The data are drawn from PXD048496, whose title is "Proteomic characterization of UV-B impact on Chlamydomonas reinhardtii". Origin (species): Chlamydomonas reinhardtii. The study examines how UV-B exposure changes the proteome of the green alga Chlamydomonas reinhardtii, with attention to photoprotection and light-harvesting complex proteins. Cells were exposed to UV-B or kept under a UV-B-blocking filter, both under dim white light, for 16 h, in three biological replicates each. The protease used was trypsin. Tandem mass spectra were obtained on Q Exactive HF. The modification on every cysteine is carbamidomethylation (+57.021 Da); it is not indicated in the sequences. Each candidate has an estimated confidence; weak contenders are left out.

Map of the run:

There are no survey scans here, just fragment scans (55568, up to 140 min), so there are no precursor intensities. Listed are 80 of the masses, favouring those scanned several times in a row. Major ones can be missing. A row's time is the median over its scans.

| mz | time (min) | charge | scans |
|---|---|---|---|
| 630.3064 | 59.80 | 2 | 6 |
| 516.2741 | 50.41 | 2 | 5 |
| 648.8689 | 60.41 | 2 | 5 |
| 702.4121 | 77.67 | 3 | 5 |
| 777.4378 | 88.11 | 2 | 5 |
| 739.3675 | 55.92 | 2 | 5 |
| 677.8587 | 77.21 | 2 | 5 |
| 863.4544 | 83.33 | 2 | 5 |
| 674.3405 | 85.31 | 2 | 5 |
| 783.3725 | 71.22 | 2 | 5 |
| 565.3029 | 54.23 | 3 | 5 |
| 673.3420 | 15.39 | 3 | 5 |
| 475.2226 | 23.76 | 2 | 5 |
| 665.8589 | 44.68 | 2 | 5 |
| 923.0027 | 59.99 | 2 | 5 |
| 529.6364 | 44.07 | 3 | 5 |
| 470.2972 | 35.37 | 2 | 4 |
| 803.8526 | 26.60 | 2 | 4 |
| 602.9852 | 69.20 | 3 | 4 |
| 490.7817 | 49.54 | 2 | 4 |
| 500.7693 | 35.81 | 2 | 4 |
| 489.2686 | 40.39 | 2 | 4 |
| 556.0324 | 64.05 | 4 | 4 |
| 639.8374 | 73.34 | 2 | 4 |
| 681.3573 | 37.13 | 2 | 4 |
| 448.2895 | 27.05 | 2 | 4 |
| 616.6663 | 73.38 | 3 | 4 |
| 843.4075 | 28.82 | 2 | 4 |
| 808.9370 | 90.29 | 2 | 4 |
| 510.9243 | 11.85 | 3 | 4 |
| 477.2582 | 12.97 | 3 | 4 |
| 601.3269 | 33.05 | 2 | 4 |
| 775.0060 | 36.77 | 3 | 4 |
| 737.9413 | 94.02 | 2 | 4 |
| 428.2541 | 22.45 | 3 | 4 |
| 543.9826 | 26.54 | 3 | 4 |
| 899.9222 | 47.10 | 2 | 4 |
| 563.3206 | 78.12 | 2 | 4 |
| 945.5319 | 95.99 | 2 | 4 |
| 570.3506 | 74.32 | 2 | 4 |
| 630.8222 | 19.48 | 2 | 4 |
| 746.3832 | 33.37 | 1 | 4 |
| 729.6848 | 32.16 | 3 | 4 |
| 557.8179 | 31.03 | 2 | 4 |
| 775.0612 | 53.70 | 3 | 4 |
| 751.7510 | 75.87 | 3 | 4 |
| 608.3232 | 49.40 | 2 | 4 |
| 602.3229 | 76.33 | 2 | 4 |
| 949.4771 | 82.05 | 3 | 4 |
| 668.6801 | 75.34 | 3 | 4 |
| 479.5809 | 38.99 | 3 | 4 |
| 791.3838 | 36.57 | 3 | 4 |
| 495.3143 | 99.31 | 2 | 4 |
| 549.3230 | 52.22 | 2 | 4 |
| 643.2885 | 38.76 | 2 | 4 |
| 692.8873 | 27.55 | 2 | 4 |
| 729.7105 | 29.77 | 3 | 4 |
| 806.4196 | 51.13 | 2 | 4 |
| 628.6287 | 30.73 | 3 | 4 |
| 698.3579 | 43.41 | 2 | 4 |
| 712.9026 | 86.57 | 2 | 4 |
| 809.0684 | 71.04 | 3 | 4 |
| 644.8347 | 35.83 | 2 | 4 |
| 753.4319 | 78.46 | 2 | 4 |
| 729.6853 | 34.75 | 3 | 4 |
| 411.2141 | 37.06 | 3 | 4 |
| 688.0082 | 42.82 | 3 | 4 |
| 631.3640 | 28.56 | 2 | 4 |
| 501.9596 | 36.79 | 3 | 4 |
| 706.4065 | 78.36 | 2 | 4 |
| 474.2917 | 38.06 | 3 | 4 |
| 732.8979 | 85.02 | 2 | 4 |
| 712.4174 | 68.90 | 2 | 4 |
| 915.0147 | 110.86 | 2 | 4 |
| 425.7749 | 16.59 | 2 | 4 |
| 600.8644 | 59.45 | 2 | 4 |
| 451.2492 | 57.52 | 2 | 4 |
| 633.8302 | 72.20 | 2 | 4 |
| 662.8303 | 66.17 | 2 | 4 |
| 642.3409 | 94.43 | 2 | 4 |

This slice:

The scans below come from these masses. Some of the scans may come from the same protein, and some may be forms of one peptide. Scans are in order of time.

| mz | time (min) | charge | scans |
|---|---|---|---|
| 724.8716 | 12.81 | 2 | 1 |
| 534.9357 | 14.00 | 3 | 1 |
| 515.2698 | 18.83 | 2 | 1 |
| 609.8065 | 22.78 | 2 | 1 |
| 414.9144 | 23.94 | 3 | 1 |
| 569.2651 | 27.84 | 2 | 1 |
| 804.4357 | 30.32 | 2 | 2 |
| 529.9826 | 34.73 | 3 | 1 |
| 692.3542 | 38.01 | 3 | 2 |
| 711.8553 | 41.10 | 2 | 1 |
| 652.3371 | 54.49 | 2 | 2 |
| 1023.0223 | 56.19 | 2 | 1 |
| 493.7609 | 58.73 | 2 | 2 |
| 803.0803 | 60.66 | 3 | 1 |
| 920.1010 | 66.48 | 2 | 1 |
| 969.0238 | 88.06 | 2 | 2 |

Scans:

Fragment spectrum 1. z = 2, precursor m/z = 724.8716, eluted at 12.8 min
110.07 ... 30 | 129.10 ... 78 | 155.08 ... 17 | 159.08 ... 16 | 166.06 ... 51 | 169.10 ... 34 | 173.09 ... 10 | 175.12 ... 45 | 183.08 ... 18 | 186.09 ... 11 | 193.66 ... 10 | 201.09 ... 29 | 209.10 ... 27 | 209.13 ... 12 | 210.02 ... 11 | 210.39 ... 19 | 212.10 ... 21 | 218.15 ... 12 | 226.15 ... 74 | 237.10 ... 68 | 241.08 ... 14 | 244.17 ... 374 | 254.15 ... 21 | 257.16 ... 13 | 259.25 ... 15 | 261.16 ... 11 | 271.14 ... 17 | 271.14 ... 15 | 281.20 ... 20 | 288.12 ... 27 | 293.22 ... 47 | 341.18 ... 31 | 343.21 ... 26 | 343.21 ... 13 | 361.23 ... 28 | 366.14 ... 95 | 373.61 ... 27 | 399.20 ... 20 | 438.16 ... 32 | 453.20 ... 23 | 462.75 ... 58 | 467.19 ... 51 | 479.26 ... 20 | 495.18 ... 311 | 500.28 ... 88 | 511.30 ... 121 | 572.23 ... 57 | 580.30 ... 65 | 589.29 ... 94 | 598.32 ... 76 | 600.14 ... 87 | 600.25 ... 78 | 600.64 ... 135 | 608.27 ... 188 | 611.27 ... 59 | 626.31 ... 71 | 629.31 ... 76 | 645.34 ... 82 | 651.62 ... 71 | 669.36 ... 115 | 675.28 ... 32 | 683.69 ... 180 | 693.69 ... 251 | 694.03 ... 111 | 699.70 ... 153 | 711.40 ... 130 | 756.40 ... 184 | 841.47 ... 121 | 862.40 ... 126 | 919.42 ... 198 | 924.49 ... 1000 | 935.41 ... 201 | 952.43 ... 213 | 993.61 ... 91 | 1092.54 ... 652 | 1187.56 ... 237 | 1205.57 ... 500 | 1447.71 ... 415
Fragment annotation:
imm. H: 110.07
y1-H2O: 129.10
b1: 166.06
a2: 209.10
y2-H2O: 226.15
b2: 237.10
y2: 244.17
int. PGV: 254.15
int. SPGV: 341.18
b3: 366.14
a4: 467.19
b4: 495.18
y11-NH3^2: 598.32
b5: 608.27
y8: 841.47
b8-NH3: 935.41
b8: 952.43
b11-H2O: 1187.56
b11: 1205.57
Leading candidate: (+27.99)-HAEELKESPGVPK
P(correct): 90%
From: Biotin carboxylase (CHLRE_08g359350v5, A0A2K3DGE7)

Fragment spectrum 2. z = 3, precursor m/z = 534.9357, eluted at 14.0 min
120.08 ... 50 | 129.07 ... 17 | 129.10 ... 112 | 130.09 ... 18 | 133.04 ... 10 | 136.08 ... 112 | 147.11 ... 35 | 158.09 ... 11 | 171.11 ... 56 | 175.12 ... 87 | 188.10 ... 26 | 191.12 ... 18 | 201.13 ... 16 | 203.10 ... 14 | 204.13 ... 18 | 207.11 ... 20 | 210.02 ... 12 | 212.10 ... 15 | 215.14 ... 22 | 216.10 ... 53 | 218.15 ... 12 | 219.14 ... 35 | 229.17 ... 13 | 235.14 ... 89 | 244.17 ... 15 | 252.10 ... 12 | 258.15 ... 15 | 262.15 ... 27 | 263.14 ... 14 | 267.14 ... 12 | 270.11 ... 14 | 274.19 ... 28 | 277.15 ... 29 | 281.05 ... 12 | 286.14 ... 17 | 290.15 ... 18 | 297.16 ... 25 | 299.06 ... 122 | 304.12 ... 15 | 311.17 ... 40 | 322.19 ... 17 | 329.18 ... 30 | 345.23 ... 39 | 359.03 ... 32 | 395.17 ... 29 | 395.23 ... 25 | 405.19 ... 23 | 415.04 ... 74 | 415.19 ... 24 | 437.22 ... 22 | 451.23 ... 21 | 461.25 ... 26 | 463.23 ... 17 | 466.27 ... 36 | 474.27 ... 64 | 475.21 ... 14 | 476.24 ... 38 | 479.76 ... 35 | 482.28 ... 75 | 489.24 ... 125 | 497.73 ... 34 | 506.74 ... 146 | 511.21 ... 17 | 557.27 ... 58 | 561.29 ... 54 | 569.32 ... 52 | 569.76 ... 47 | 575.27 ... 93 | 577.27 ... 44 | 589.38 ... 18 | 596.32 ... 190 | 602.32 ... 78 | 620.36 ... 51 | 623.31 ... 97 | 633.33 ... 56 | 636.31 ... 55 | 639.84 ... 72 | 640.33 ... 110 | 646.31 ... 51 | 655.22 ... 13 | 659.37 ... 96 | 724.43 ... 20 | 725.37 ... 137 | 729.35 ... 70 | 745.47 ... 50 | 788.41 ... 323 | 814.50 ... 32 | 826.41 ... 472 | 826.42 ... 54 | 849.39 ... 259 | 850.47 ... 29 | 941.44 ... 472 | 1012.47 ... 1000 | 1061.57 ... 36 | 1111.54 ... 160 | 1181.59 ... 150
Fragment annotation:
imm. Y: 136.08
y1-NH3: 158.09
y1: 175.12
a2: 188.10
b2: 216.10
y2: 274.19
int. VAD: 286.14
y5-NH3^2: 290.15
b3-H2O: 311.17
b3: 329.18
y3: 345.23
b4-NH3: 475.21
y4: 482.28
y9^2: 506.74
y5: 596.32
y6: 725.37
y7: 826.42
y8: 941.44
y9: 1012.47
y10: 1111.54
Leading candidate: NTLYVADTENHAVR
P(correct): 99%
From: Thioredoxin domain-containing protein (CHLRE_13g586050v5, A0A2K3D0R0)

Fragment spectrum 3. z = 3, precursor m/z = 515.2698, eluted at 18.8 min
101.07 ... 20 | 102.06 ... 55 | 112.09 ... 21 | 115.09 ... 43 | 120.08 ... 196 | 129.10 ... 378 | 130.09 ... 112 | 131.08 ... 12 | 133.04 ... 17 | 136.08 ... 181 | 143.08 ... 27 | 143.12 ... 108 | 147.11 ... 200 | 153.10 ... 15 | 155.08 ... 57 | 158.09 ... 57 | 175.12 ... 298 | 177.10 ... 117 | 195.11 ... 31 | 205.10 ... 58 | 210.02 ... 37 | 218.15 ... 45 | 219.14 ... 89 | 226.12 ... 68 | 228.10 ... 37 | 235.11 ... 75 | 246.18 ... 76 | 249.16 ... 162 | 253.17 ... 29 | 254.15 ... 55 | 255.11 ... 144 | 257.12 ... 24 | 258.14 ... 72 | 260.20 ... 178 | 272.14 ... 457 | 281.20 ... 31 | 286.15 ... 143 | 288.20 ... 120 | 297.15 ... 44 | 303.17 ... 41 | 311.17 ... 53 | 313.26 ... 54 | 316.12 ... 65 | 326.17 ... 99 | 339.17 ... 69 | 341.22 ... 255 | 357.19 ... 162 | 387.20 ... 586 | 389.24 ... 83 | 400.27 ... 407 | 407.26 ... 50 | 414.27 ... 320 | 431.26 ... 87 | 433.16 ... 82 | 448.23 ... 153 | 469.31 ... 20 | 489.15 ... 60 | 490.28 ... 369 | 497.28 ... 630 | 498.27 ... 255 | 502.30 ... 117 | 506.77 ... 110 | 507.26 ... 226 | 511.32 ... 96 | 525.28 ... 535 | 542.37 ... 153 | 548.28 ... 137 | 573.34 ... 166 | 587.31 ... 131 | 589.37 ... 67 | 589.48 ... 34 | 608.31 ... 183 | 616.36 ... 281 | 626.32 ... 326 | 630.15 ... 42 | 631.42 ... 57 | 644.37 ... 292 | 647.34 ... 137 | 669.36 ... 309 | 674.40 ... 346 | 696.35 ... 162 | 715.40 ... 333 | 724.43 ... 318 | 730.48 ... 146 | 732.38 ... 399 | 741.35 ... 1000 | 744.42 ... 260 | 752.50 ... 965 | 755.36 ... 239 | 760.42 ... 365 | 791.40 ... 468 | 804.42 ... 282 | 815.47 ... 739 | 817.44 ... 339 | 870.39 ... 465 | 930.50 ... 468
Fragment annotation:
a1: 102.06
imm. R-NH3: 112.09
y1-H2O: 129.10
y1-NH3: 130.09
y1: 147.11
y2: 260.20
b2: 286.15
int. DEA: 316.12
b3-H2O: 339.17
b3: 357.19
y3: 389.24
y4: 490.28
a5: 497.28
b5-H2O: 507.26
b5: 525.28
b6-H2O: 608.31
b6: 626.32
y6: 674.40
b7: 741.35
b8: 870.39
Leading candidate: ERAPATDEALTELK
P(correct): 99%
From: alcohol dehydrogenase (adhE, Q1RS84)

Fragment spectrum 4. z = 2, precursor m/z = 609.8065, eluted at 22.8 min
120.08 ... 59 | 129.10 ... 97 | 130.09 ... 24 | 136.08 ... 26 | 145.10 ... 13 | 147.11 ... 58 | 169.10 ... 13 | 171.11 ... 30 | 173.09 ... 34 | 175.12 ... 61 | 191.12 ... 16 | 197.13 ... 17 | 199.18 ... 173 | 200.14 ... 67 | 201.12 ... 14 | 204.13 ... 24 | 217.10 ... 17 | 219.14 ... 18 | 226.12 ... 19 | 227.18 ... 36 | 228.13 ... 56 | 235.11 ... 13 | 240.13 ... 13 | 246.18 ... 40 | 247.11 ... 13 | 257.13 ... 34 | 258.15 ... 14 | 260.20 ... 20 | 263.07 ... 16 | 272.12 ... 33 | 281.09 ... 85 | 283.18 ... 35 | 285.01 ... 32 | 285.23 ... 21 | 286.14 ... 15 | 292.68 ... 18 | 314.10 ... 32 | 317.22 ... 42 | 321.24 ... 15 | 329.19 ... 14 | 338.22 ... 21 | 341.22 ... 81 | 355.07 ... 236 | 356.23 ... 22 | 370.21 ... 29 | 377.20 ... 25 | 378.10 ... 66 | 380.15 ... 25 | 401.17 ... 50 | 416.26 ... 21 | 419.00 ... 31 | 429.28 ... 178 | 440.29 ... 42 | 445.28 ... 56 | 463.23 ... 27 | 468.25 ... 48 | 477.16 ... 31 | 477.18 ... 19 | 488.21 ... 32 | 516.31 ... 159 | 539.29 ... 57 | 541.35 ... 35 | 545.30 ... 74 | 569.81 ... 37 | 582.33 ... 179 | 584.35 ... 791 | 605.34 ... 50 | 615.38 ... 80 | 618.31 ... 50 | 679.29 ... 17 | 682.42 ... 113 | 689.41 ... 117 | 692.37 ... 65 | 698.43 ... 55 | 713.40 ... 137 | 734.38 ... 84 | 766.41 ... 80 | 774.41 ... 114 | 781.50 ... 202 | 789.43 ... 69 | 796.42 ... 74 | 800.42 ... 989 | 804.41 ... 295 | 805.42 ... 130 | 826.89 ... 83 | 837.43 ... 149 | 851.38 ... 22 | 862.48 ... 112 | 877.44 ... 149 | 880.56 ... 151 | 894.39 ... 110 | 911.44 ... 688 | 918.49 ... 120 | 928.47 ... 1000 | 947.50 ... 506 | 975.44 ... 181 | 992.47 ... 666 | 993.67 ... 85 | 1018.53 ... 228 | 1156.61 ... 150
Fragment annotation:
imm. F: 120.08
a2: 173.09
y1: 175.12
int. PAG: 226.12
b3: 272.12
y6^2: 292.68
y4: 416.26
b5-H2O: 488.21
y6: 584.35
y7: 713.40
y8: 800.42
y9: 947.50
y10: 1018.53
Leading candidate: EAAFSEPAGLAR
P(correct): 85%
From: Thioredoxin domain-containing protein (CHLRE_13g586050v5, A0A2K3D0R0)

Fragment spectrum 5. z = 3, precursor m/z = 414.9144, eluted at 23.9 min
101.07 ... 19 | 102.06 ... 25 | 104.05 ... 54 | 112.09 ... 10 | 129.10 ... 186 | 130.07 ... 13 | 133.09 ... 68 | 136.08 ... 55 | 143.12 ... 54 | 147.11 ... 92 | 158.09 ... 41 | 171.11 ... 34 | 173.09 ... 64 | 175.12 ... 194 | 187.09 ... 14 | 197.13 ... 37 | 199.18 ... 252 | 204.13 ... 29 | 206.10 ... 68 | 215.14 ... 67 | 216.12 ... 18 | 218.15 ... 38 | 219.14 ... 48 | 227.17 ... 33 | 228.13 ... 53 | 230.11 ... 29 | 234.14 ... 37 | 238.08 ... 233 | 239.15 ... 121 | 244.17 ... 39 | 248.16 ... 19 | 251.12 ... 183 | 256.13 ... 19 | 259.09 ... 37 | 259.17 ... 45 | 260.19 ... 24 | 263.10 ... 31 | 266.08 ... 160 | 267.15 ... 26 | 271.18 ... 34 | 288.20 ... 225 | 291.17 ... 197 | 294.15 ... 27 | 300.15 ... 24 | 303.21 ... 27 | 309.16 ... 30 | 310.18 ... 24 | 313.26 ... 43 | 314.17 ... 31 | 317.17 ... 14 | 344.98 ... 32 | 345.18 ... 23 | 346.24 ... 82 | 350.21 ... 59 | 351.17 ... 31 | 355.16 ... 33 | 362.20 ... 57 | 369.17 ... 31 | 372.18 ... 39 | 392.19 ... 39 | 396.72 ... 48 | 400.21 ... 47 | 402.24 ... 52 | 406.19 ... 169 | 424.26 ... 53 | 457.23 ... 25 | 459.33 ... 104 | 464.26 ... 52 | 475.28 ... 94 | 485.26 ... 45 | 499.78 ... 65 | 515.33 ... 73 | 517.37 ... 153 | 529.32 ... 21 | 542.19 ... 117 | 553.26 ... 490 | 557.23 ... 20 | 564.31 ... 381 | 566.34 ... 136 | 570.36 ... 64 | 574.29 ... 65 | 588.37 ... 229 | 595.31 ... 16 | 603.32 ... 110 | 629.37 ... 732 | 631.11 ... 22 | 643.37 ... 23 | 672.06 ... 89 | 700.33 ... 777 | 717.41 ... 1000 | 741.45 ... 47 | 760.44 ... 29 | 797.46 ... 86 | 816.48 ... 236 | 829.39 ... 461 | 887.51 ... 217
Fragment annotation:
imm. E: 102.06
y1-H2O: 129.10
y1: 147.11
a2: 199.18
y2: 218.15
b2: 227.17
int. EAV: 300.15
y3: 346.24
y6-H2O^2: 350.21
int. EEL: 372.18
y4: 459.33
y9-H2O^2: 499.78
y5-H2O: 570.36
y5: 588.37
y6: 717.41
y7: 816.48
y8: 887.51
Leading candidate: LIEAVEELKAK
P(correct): 99%
From: alcohol dehydrogenase (adhE, Q1RS84)

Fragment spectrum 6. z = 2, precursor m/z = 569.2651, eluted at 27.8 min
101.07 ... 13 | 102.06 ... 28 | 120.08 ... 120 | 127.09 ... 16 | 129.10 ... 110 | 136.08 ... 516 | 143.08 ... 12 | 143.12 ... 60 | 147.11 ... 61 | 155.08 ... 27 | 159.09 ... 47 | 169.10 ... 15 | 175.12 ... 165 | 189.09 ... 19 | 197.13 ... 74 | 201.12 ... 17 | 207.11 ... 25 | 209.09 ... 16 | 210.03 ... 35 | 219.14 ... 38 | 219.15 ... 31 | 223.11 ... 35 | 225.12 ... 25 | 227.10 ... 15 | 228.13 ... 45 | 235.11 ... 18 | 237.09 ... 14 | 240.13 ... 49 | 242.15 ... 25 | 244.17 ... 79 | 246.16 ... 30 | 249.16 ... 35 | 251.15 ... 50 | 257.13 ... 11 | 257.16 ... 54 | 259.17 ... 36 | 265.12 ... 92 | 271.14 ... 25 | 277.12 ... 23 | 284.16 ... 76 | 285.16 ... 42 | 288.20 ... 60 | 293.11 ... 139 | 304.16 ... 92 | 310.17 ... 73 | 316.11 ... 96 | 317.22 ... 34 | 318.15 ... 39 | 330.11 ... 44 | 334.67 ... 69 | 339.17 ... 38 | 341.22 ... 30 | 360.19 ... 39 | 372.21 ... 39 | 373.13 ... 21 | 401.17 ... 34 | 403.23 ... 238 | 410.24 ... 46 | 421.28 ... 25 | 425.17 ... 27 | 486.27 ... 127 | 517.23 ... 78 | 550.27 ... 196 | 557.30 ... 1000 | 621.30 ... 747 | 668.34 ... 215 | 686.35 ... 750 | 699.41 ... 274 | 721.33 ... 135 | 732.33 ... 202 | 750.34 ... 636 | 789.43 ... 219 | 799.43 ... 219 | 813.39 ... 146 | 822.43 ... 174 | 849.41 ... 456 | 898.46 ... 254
Fragment annotation:
imm. Q: 101.07
imm. E: 102.06
imm. Y: 136.08
y1: 175.12
a2: 197.13
b2-H2O: 207.11
b2: 225.12
y2: 304.16
int. AM(+15.99)V: 318.15
a3: 360.19
y3: 403.23
y4-CH4SO: 486.27
b4: 517.23
y4: 550.27
y5-CH4SO: 557.30
y5: 621.30
y6-CH4SO: 686.35
y6-H2O: 732.33
y6: 750.34
y7-CH4SO: 849.41
Leading candidate: (-17.03)-QLYEAM(+15.99)VER
P(correct): 99%
From: DUF3119 family protein (CHLRE_07g323600v5, A8I7F2)

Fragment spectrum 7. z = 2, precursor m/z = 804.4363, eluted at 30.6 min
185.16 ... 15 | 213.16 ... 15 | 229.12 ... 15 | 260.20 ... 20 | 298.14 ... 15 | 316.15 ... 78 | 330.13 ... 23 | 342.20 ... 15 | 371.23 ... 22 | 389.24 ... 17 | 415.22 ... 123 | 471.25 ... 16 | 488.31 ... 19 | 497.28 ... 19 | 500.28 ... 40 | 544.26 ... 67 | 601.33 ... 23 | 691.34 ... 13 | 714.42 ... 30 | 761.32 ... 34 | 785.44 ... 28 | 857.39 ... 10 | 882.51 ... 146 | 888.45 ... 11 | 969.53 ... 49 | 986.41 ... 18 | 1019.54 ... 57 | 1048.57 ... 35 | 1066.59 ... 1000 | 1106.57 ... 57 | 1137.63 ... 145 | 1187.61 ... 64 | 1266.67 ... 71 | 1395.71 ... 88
Fragment annotation:
a2: 185.16
b2: 213.16
int. VE: 229.12
int. EAP: 298.14
int. EEA: 330.13
b3: 342.20
b4: 471.25
y4: 500.28
y5: 601.33
y6: 714.42
y7: 785.44
y8: 882.51
y9: 969.53
y10: 1066.59
y11: 1137.63
y12: 1266.67
y13: 1395.71
Leading candidate: LVEEAPSPALTPEVR
P(correct): 99%
From: Biotin carboxylase (CHLRE_08g359350v5, A0A2K3DGE7)

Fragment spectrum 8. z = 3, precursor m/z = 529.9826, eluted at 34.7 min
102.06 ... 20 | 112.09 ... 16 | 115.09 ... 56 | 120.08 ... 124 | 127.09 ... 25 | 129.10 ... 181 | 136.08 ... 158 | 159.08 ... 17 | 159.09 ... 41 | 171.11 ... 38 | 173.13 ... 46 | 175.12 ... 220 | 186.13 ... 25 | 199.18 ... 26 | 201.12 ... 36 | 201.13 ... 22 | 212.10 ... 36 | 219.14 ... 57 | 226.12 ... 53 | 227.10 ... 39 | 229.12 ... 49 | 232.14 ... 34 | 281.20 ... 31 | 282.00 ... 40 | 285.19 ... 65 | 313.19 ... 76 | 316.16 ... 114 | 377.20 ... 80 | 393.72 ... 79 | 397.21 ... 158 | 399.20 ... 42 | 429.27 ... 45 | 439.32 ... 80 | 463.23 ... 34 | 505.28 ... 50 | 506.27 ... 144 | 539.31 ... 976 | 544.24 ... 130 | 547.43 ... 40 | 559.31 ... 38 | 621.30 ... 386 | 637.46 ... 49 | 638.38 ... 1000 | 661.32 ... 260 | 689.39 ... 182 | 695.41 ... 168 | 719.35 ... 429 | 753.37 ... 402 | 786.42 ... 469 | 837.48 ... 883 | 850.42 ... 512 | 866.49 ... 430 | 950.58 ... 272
Fragment annotation:
imm. R-NH3: 112.09
a2: 115.09
int. GI: 171.11
y1: 175.12
int. DI-CO: 201.12
int. DI: 229.12
a4: 285.19
b4: 313.19
int. PIAD: 397.21
y4: 539.31
y5: 638.38
b9: 837.48
y7: 866.49
b10: 950.58
Leading candidate: AAGIKPIADIVINHR
P(correct): 90%
From: Alpha-amylase (CHLRE_08g385500v5, A0A2K3DID5)

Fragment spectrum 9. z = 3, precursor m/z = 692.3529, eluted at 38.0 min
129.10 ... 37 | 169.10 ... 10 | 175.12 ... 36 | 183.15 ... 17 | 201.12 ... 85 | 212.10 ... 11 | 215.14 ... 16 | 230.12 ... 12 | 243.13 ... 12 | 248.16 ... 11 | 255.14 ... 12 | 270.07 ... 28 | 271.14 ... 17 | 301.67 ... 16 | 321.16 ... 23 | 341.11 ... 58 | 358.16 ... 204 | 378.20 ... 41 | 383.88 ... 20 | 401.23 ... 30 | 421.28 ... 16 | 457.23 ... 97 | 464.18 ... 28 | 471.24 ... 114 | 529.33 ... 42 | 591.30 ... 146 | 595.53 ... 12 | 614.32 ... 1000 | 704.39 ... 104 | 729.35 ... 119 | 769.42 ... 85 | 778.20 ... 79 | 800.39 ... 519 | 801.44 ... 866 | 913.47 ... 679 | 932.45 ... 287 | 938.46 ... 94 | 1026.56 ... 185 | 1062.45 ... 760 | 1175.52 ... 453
Fragment annotation:
y1-H2O: 129.10
y4: 378.20
y9^2: 401.23
int. EELV: 471.24
y7: 591.30
y8: 704.39
y9: 801.44
b9: 1062.45
b10: 1175.52
Leading candidate: SGRPNYEEELVPLGGVSGSK
P(correct): 90%
From: Major facilitator superfamily (MFS) profile domain-containing protein (CHLRE_12g503000v5, A8IJH7)

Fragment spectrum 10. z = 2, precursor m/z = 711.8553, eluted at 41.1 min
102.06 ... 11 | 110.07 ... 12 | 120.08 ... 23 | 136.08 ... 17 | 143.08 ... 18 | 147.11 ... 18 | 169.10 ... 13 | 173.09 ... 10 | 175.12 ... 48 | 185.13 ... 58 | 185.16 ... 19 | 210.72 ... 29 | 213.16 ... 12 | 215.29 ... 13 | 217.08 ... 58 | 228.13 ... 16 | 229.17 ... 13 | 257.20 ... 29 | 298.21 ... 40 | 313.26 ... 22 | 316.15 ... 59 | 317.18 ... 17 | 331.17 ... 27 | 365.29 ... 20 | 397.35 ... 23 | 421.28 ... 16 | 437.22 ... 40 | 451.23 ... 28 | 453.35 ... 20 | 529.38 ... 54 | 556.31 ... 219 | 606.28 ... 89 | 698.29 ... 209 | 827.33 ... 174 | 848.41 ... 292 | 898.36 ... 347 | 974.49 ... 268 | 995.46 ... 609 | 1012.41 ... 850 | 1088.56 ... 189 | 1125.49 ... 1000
Fragment annotation:
imm. E: 102.06
imm. Y: 136.08
y1: 175.12
b2: 185.13
int. LN: 228.13
b3: 298.21
y5: 698.29
y6: 827.33
y7: 898.36
y8: 1012.41
y9: 1125.49
Leading candidate: LAILNAECYAER
P(correct): 99%
From: ATP-dependent Clp protease proteolytic subunit (CHLRE_07g331500v5, A8IH07)

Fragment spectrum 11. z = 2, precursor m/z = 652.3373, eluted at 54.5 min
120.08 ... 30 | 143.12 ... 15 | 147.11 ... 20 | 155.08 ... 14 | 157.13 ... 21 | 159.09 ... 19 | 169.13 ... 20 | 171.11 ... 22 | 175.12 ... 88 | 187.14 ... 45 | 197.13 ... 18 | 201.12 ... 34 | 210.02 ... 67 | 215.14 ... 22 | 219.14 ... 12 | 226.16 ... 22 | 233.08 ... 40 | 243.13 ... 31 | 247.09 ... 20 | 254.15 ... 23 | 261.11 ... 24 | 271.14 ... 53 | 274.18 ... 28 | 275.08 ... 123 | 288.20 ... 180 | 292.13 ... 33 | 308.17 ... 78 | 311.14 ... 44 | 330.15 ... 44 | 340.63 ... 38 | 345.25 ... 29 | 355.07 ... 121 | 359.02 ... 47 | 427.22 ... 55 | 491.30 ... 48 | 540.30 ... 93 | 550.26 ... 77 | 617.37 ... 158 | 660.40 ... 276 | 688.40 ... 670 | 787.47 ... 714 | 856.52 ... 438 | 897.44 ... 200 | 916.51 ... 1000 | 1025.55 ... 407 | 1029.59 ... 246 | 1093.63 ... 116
Fragment annotation:
int. VA-CO: 143.12
int. VA: 171.11
y1: 175.12
int. LT-CO: 187.14
int. LT-H2O: 197.13
int. LT: 215.14
int. LE: 243.13
a3: 247.09
b3: 275.08
y2: 288.20
y5: 617.37
y6: 688.40
y7: 787.47
y8: 916.51
y9: 1029.59
Leading candidate: GGCLEVALTDLR
P(correct): 99%
From: alcohol dehydrogenase (adhE, Q1RS84)

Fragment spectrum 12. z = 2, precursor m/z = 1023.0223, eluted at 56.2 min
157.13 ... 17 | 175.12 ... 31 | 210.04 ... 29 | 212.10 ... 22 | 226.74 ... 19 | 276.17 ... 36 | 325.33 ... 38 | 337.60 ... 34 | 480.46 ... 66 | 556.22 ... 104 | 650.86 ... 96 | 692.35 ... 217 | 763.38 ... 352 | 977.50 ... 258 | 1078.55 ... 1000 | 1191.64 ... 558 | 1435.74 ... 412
Fragment annotation:
a2: 157.13
y1: 175.12
y8: 692.35
y9: 763.38
y11: 977.50
y12: 1078.55
y13: 1191.64
Leading candidate: ALNPNTNEITTLAGGGAAGFR
P(correct): 90%
From: Thioredoxin domain-containing protein (CHLRE_13g586050v5, A0A2K3D0R0)

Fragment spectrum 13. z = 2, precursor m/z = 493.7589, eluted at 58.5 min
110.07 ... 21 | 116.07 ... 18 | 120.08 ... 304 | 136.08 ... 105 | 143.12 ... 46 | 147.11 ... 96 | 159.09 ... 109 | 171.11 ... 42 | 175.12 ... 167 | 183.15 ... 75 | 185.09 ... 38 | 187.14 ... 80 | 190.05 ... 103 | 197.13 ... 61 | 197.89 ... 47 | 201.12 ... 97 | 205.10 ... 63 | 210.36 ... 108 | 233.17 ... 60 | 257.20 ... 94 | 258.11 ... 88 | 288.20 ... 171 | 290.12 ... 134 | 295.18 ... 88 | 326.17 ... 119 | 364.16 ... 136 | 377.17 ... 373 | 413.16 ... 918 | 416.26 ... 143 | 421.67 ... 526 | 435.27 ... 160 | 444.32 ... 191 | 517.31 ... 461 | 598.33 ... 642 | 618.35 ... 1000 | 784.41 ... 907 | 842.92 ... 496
Fragment annotation:
imm. F: 120.08
imm. Y: 136.08
imm. W: 159.09
y1: 175.12
b2-H2O: 185.09
y2: 288.20
y3: 435.27
y4: 598.33
y5: 784.41
Leading candidate: TTWYFLR
P(correct): 99%
From: Vacuole membrane protein (CHLRE_06g272000v5, A0A2K3DNE8)

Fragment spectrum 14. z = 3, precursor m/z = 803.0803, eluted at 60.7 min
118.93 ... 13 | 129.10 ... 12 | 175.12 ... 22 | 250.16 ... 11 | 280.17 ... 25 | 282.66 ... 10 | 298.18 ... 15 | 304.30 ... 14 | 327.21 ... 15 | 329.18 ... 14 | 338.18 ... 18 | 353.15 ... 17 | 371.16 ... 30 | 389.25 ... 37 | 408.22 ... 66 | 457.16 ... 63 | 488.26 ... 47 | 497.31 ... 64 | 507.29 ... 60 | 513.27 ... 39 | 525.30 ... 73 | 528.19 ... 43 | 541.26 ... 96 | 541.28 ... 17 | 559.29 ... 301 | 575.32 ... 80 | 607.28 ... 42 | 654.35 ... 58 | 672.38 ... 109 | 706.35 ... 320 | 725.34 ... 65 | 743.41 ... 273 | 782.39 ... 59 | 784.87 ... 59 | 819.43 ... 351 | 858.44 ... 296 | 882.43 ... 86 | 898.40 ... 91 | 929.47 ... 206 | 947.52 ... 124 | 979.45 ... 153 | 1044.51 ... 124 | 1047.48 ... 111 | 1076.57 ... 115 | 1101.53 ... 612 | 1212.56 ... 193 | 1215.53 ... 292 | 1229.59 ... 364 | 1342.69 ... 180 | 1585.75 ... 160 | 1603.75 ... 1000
Fragment annotation:
y1: 175.12
int. VPT-H2O: 280.17
int. VPT: 298.18
int. PGSE: 371.16
b5-H2O: 408.22
y4: 488.26
a6: 497.31
b6-H2O: 507.29
b6: 525.30
int. PGSEGL: 541.26
y5: 559.29
y6: 672.38
y7: 743.41
y8: 858.44
y9: 929.47
y10: 1044.51
y11: 1101.53
y12-NH3: 1212.56
y12: 1229.59
Leading candidate: AGVPTVPGSEGLIQGDADAIANAQR
P(correct): 99%
From: Biotin carboxylase (CHLRE_08g359350v5, A0A2K3DGE7)

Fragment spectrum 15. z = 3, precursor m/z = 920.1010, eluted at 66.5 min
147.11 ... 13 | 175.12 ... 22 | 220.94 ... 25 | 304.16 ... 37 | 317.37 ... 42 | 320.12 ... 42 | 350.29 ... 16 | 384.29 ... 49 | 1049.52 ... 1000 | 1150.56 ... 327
Fragment annotation:
y1: 175.12
y2: 304.16
b3: 320.12
y9: 1049.52
y10: 1150.56
Leading candidate: ATM(+15.99)VCIPTTSGTGSEVTPFSVVTDER
P(correct): 60%
From: alcohol dehydrogenase (adhE, Q1RS84), if the peptide is right

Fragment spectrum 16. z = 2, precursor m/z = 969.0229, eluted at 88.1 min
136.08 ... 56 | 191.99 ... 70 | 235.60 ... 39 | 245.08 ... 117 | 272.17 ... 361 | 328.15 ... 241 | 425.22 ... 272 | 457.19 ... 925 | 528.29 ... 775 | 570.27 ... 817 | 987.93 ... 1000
Fragment annotation:
int. DE: 245.08
b3: 328.15
b4: 457.19
y4: 528.29
b5: 570.27
Leading candidate: (+27.99)-ALDELVITGVPTTAPFHK
P(correct): 40%
From: Biotin carboxylase (CHLRE_08g359350v5, A0A2K3DGE7), if the peptide is right

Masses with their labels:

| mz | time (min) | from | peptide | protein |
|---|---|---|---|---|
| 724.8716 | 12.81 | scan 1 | (+27.99)-HAEELKESPGVPK | Biotin carboxylase (A0A2K3DGE7) |
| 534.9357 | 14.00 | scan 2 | NTLYVADTENHAVR | Thioredoxin domain-containing protein (A0A2K3D0R0) |
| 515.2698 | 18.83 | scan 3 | ERAPATDEALTELK | adhE |
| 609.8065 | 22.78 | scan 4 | EAAFSEPAGLAR | Thioredoxin domain-containing protein (A0A2K3D0R0) |
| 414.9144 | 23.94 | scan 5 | LIEAVEELKAK | adhE |
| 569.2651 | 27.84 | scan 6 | (-17.03)-QLYEAM(+15.99)VER | DUF3119 family protein (A8I7F2) |
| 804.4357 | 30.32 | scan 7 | LVEEAPSPALTPEVR | Biotin carboxylase (A0A2K3DGE7) |
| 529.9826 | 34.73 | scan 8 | AAGIKPIADIVINHR | Alpha-amylase (A0A2K3DID5) |
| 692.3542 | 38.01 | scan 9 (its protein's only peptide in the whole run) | SGRPNYEEELVPLGGVSGSK | Major facilitator superfamily (MFS) profile domain-containing protein (A8IJH7) (rests on one peptide) |
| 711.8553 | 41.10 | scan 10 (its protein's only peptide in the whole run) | LAILNAECYAER | ATP-dependent Clp protease proteolytic subunit (A8IH07) (rests on one peptide) |
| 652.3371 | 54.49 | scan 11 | GGCLEVALTDLR | adhE |
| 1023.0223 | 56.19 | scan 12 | ALNPNTNEITTLAGGGAAGFR | Thioredoxin domain-containing protein (A0A2K3D0R0) |
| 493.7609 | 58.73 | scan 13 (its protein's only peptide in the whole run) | TTWYFLR | Vacuole membrane protein (A0A2K3DNE8) (rests on one peptide) |
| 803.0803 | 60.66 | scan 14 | AGVPTVPGSEGLIQGDADAIANAQR | Biotin carboxylase (A0A2K3DGE7) |
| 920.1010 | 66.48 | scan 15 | ATM(+15.99)VCIPTTSGTGSEVTPFSVVTDER (uncertain) | adhE, if the peptide is right |
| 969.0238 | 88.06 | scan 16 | (+27.99)-ALDELVITGVPTTAPFHK (only a guess) | Biotin carboxylase (A0A2K3DGE7), if the peptide is right |

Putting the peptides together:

- Scans 1, 7 and 14: 3 peptides of Biotin carboxylase (CHLRE_08g359350v5, A0A2K3DGE7). These scans cover residues 168-192, 280-294 and 485-497 of its 515 residues. Scan 16 may belong here too.
- Scans 2, 4 and 12: 3 peptides of Thioredoxin domain-containing protein (CHLRE_13g586050v5, A0A2K3D0R0). These scans cover residues 326-339, 521-541 and 547-558 of its 783 residues.
- Scans 3, 5 and 11: 3 peptides of alcohol dehydrogenase (adhE, Q1RS84). These scans cover residues 74-87, 540-551 and 870-880 of its 954 residues. Scan 15 may belong here too.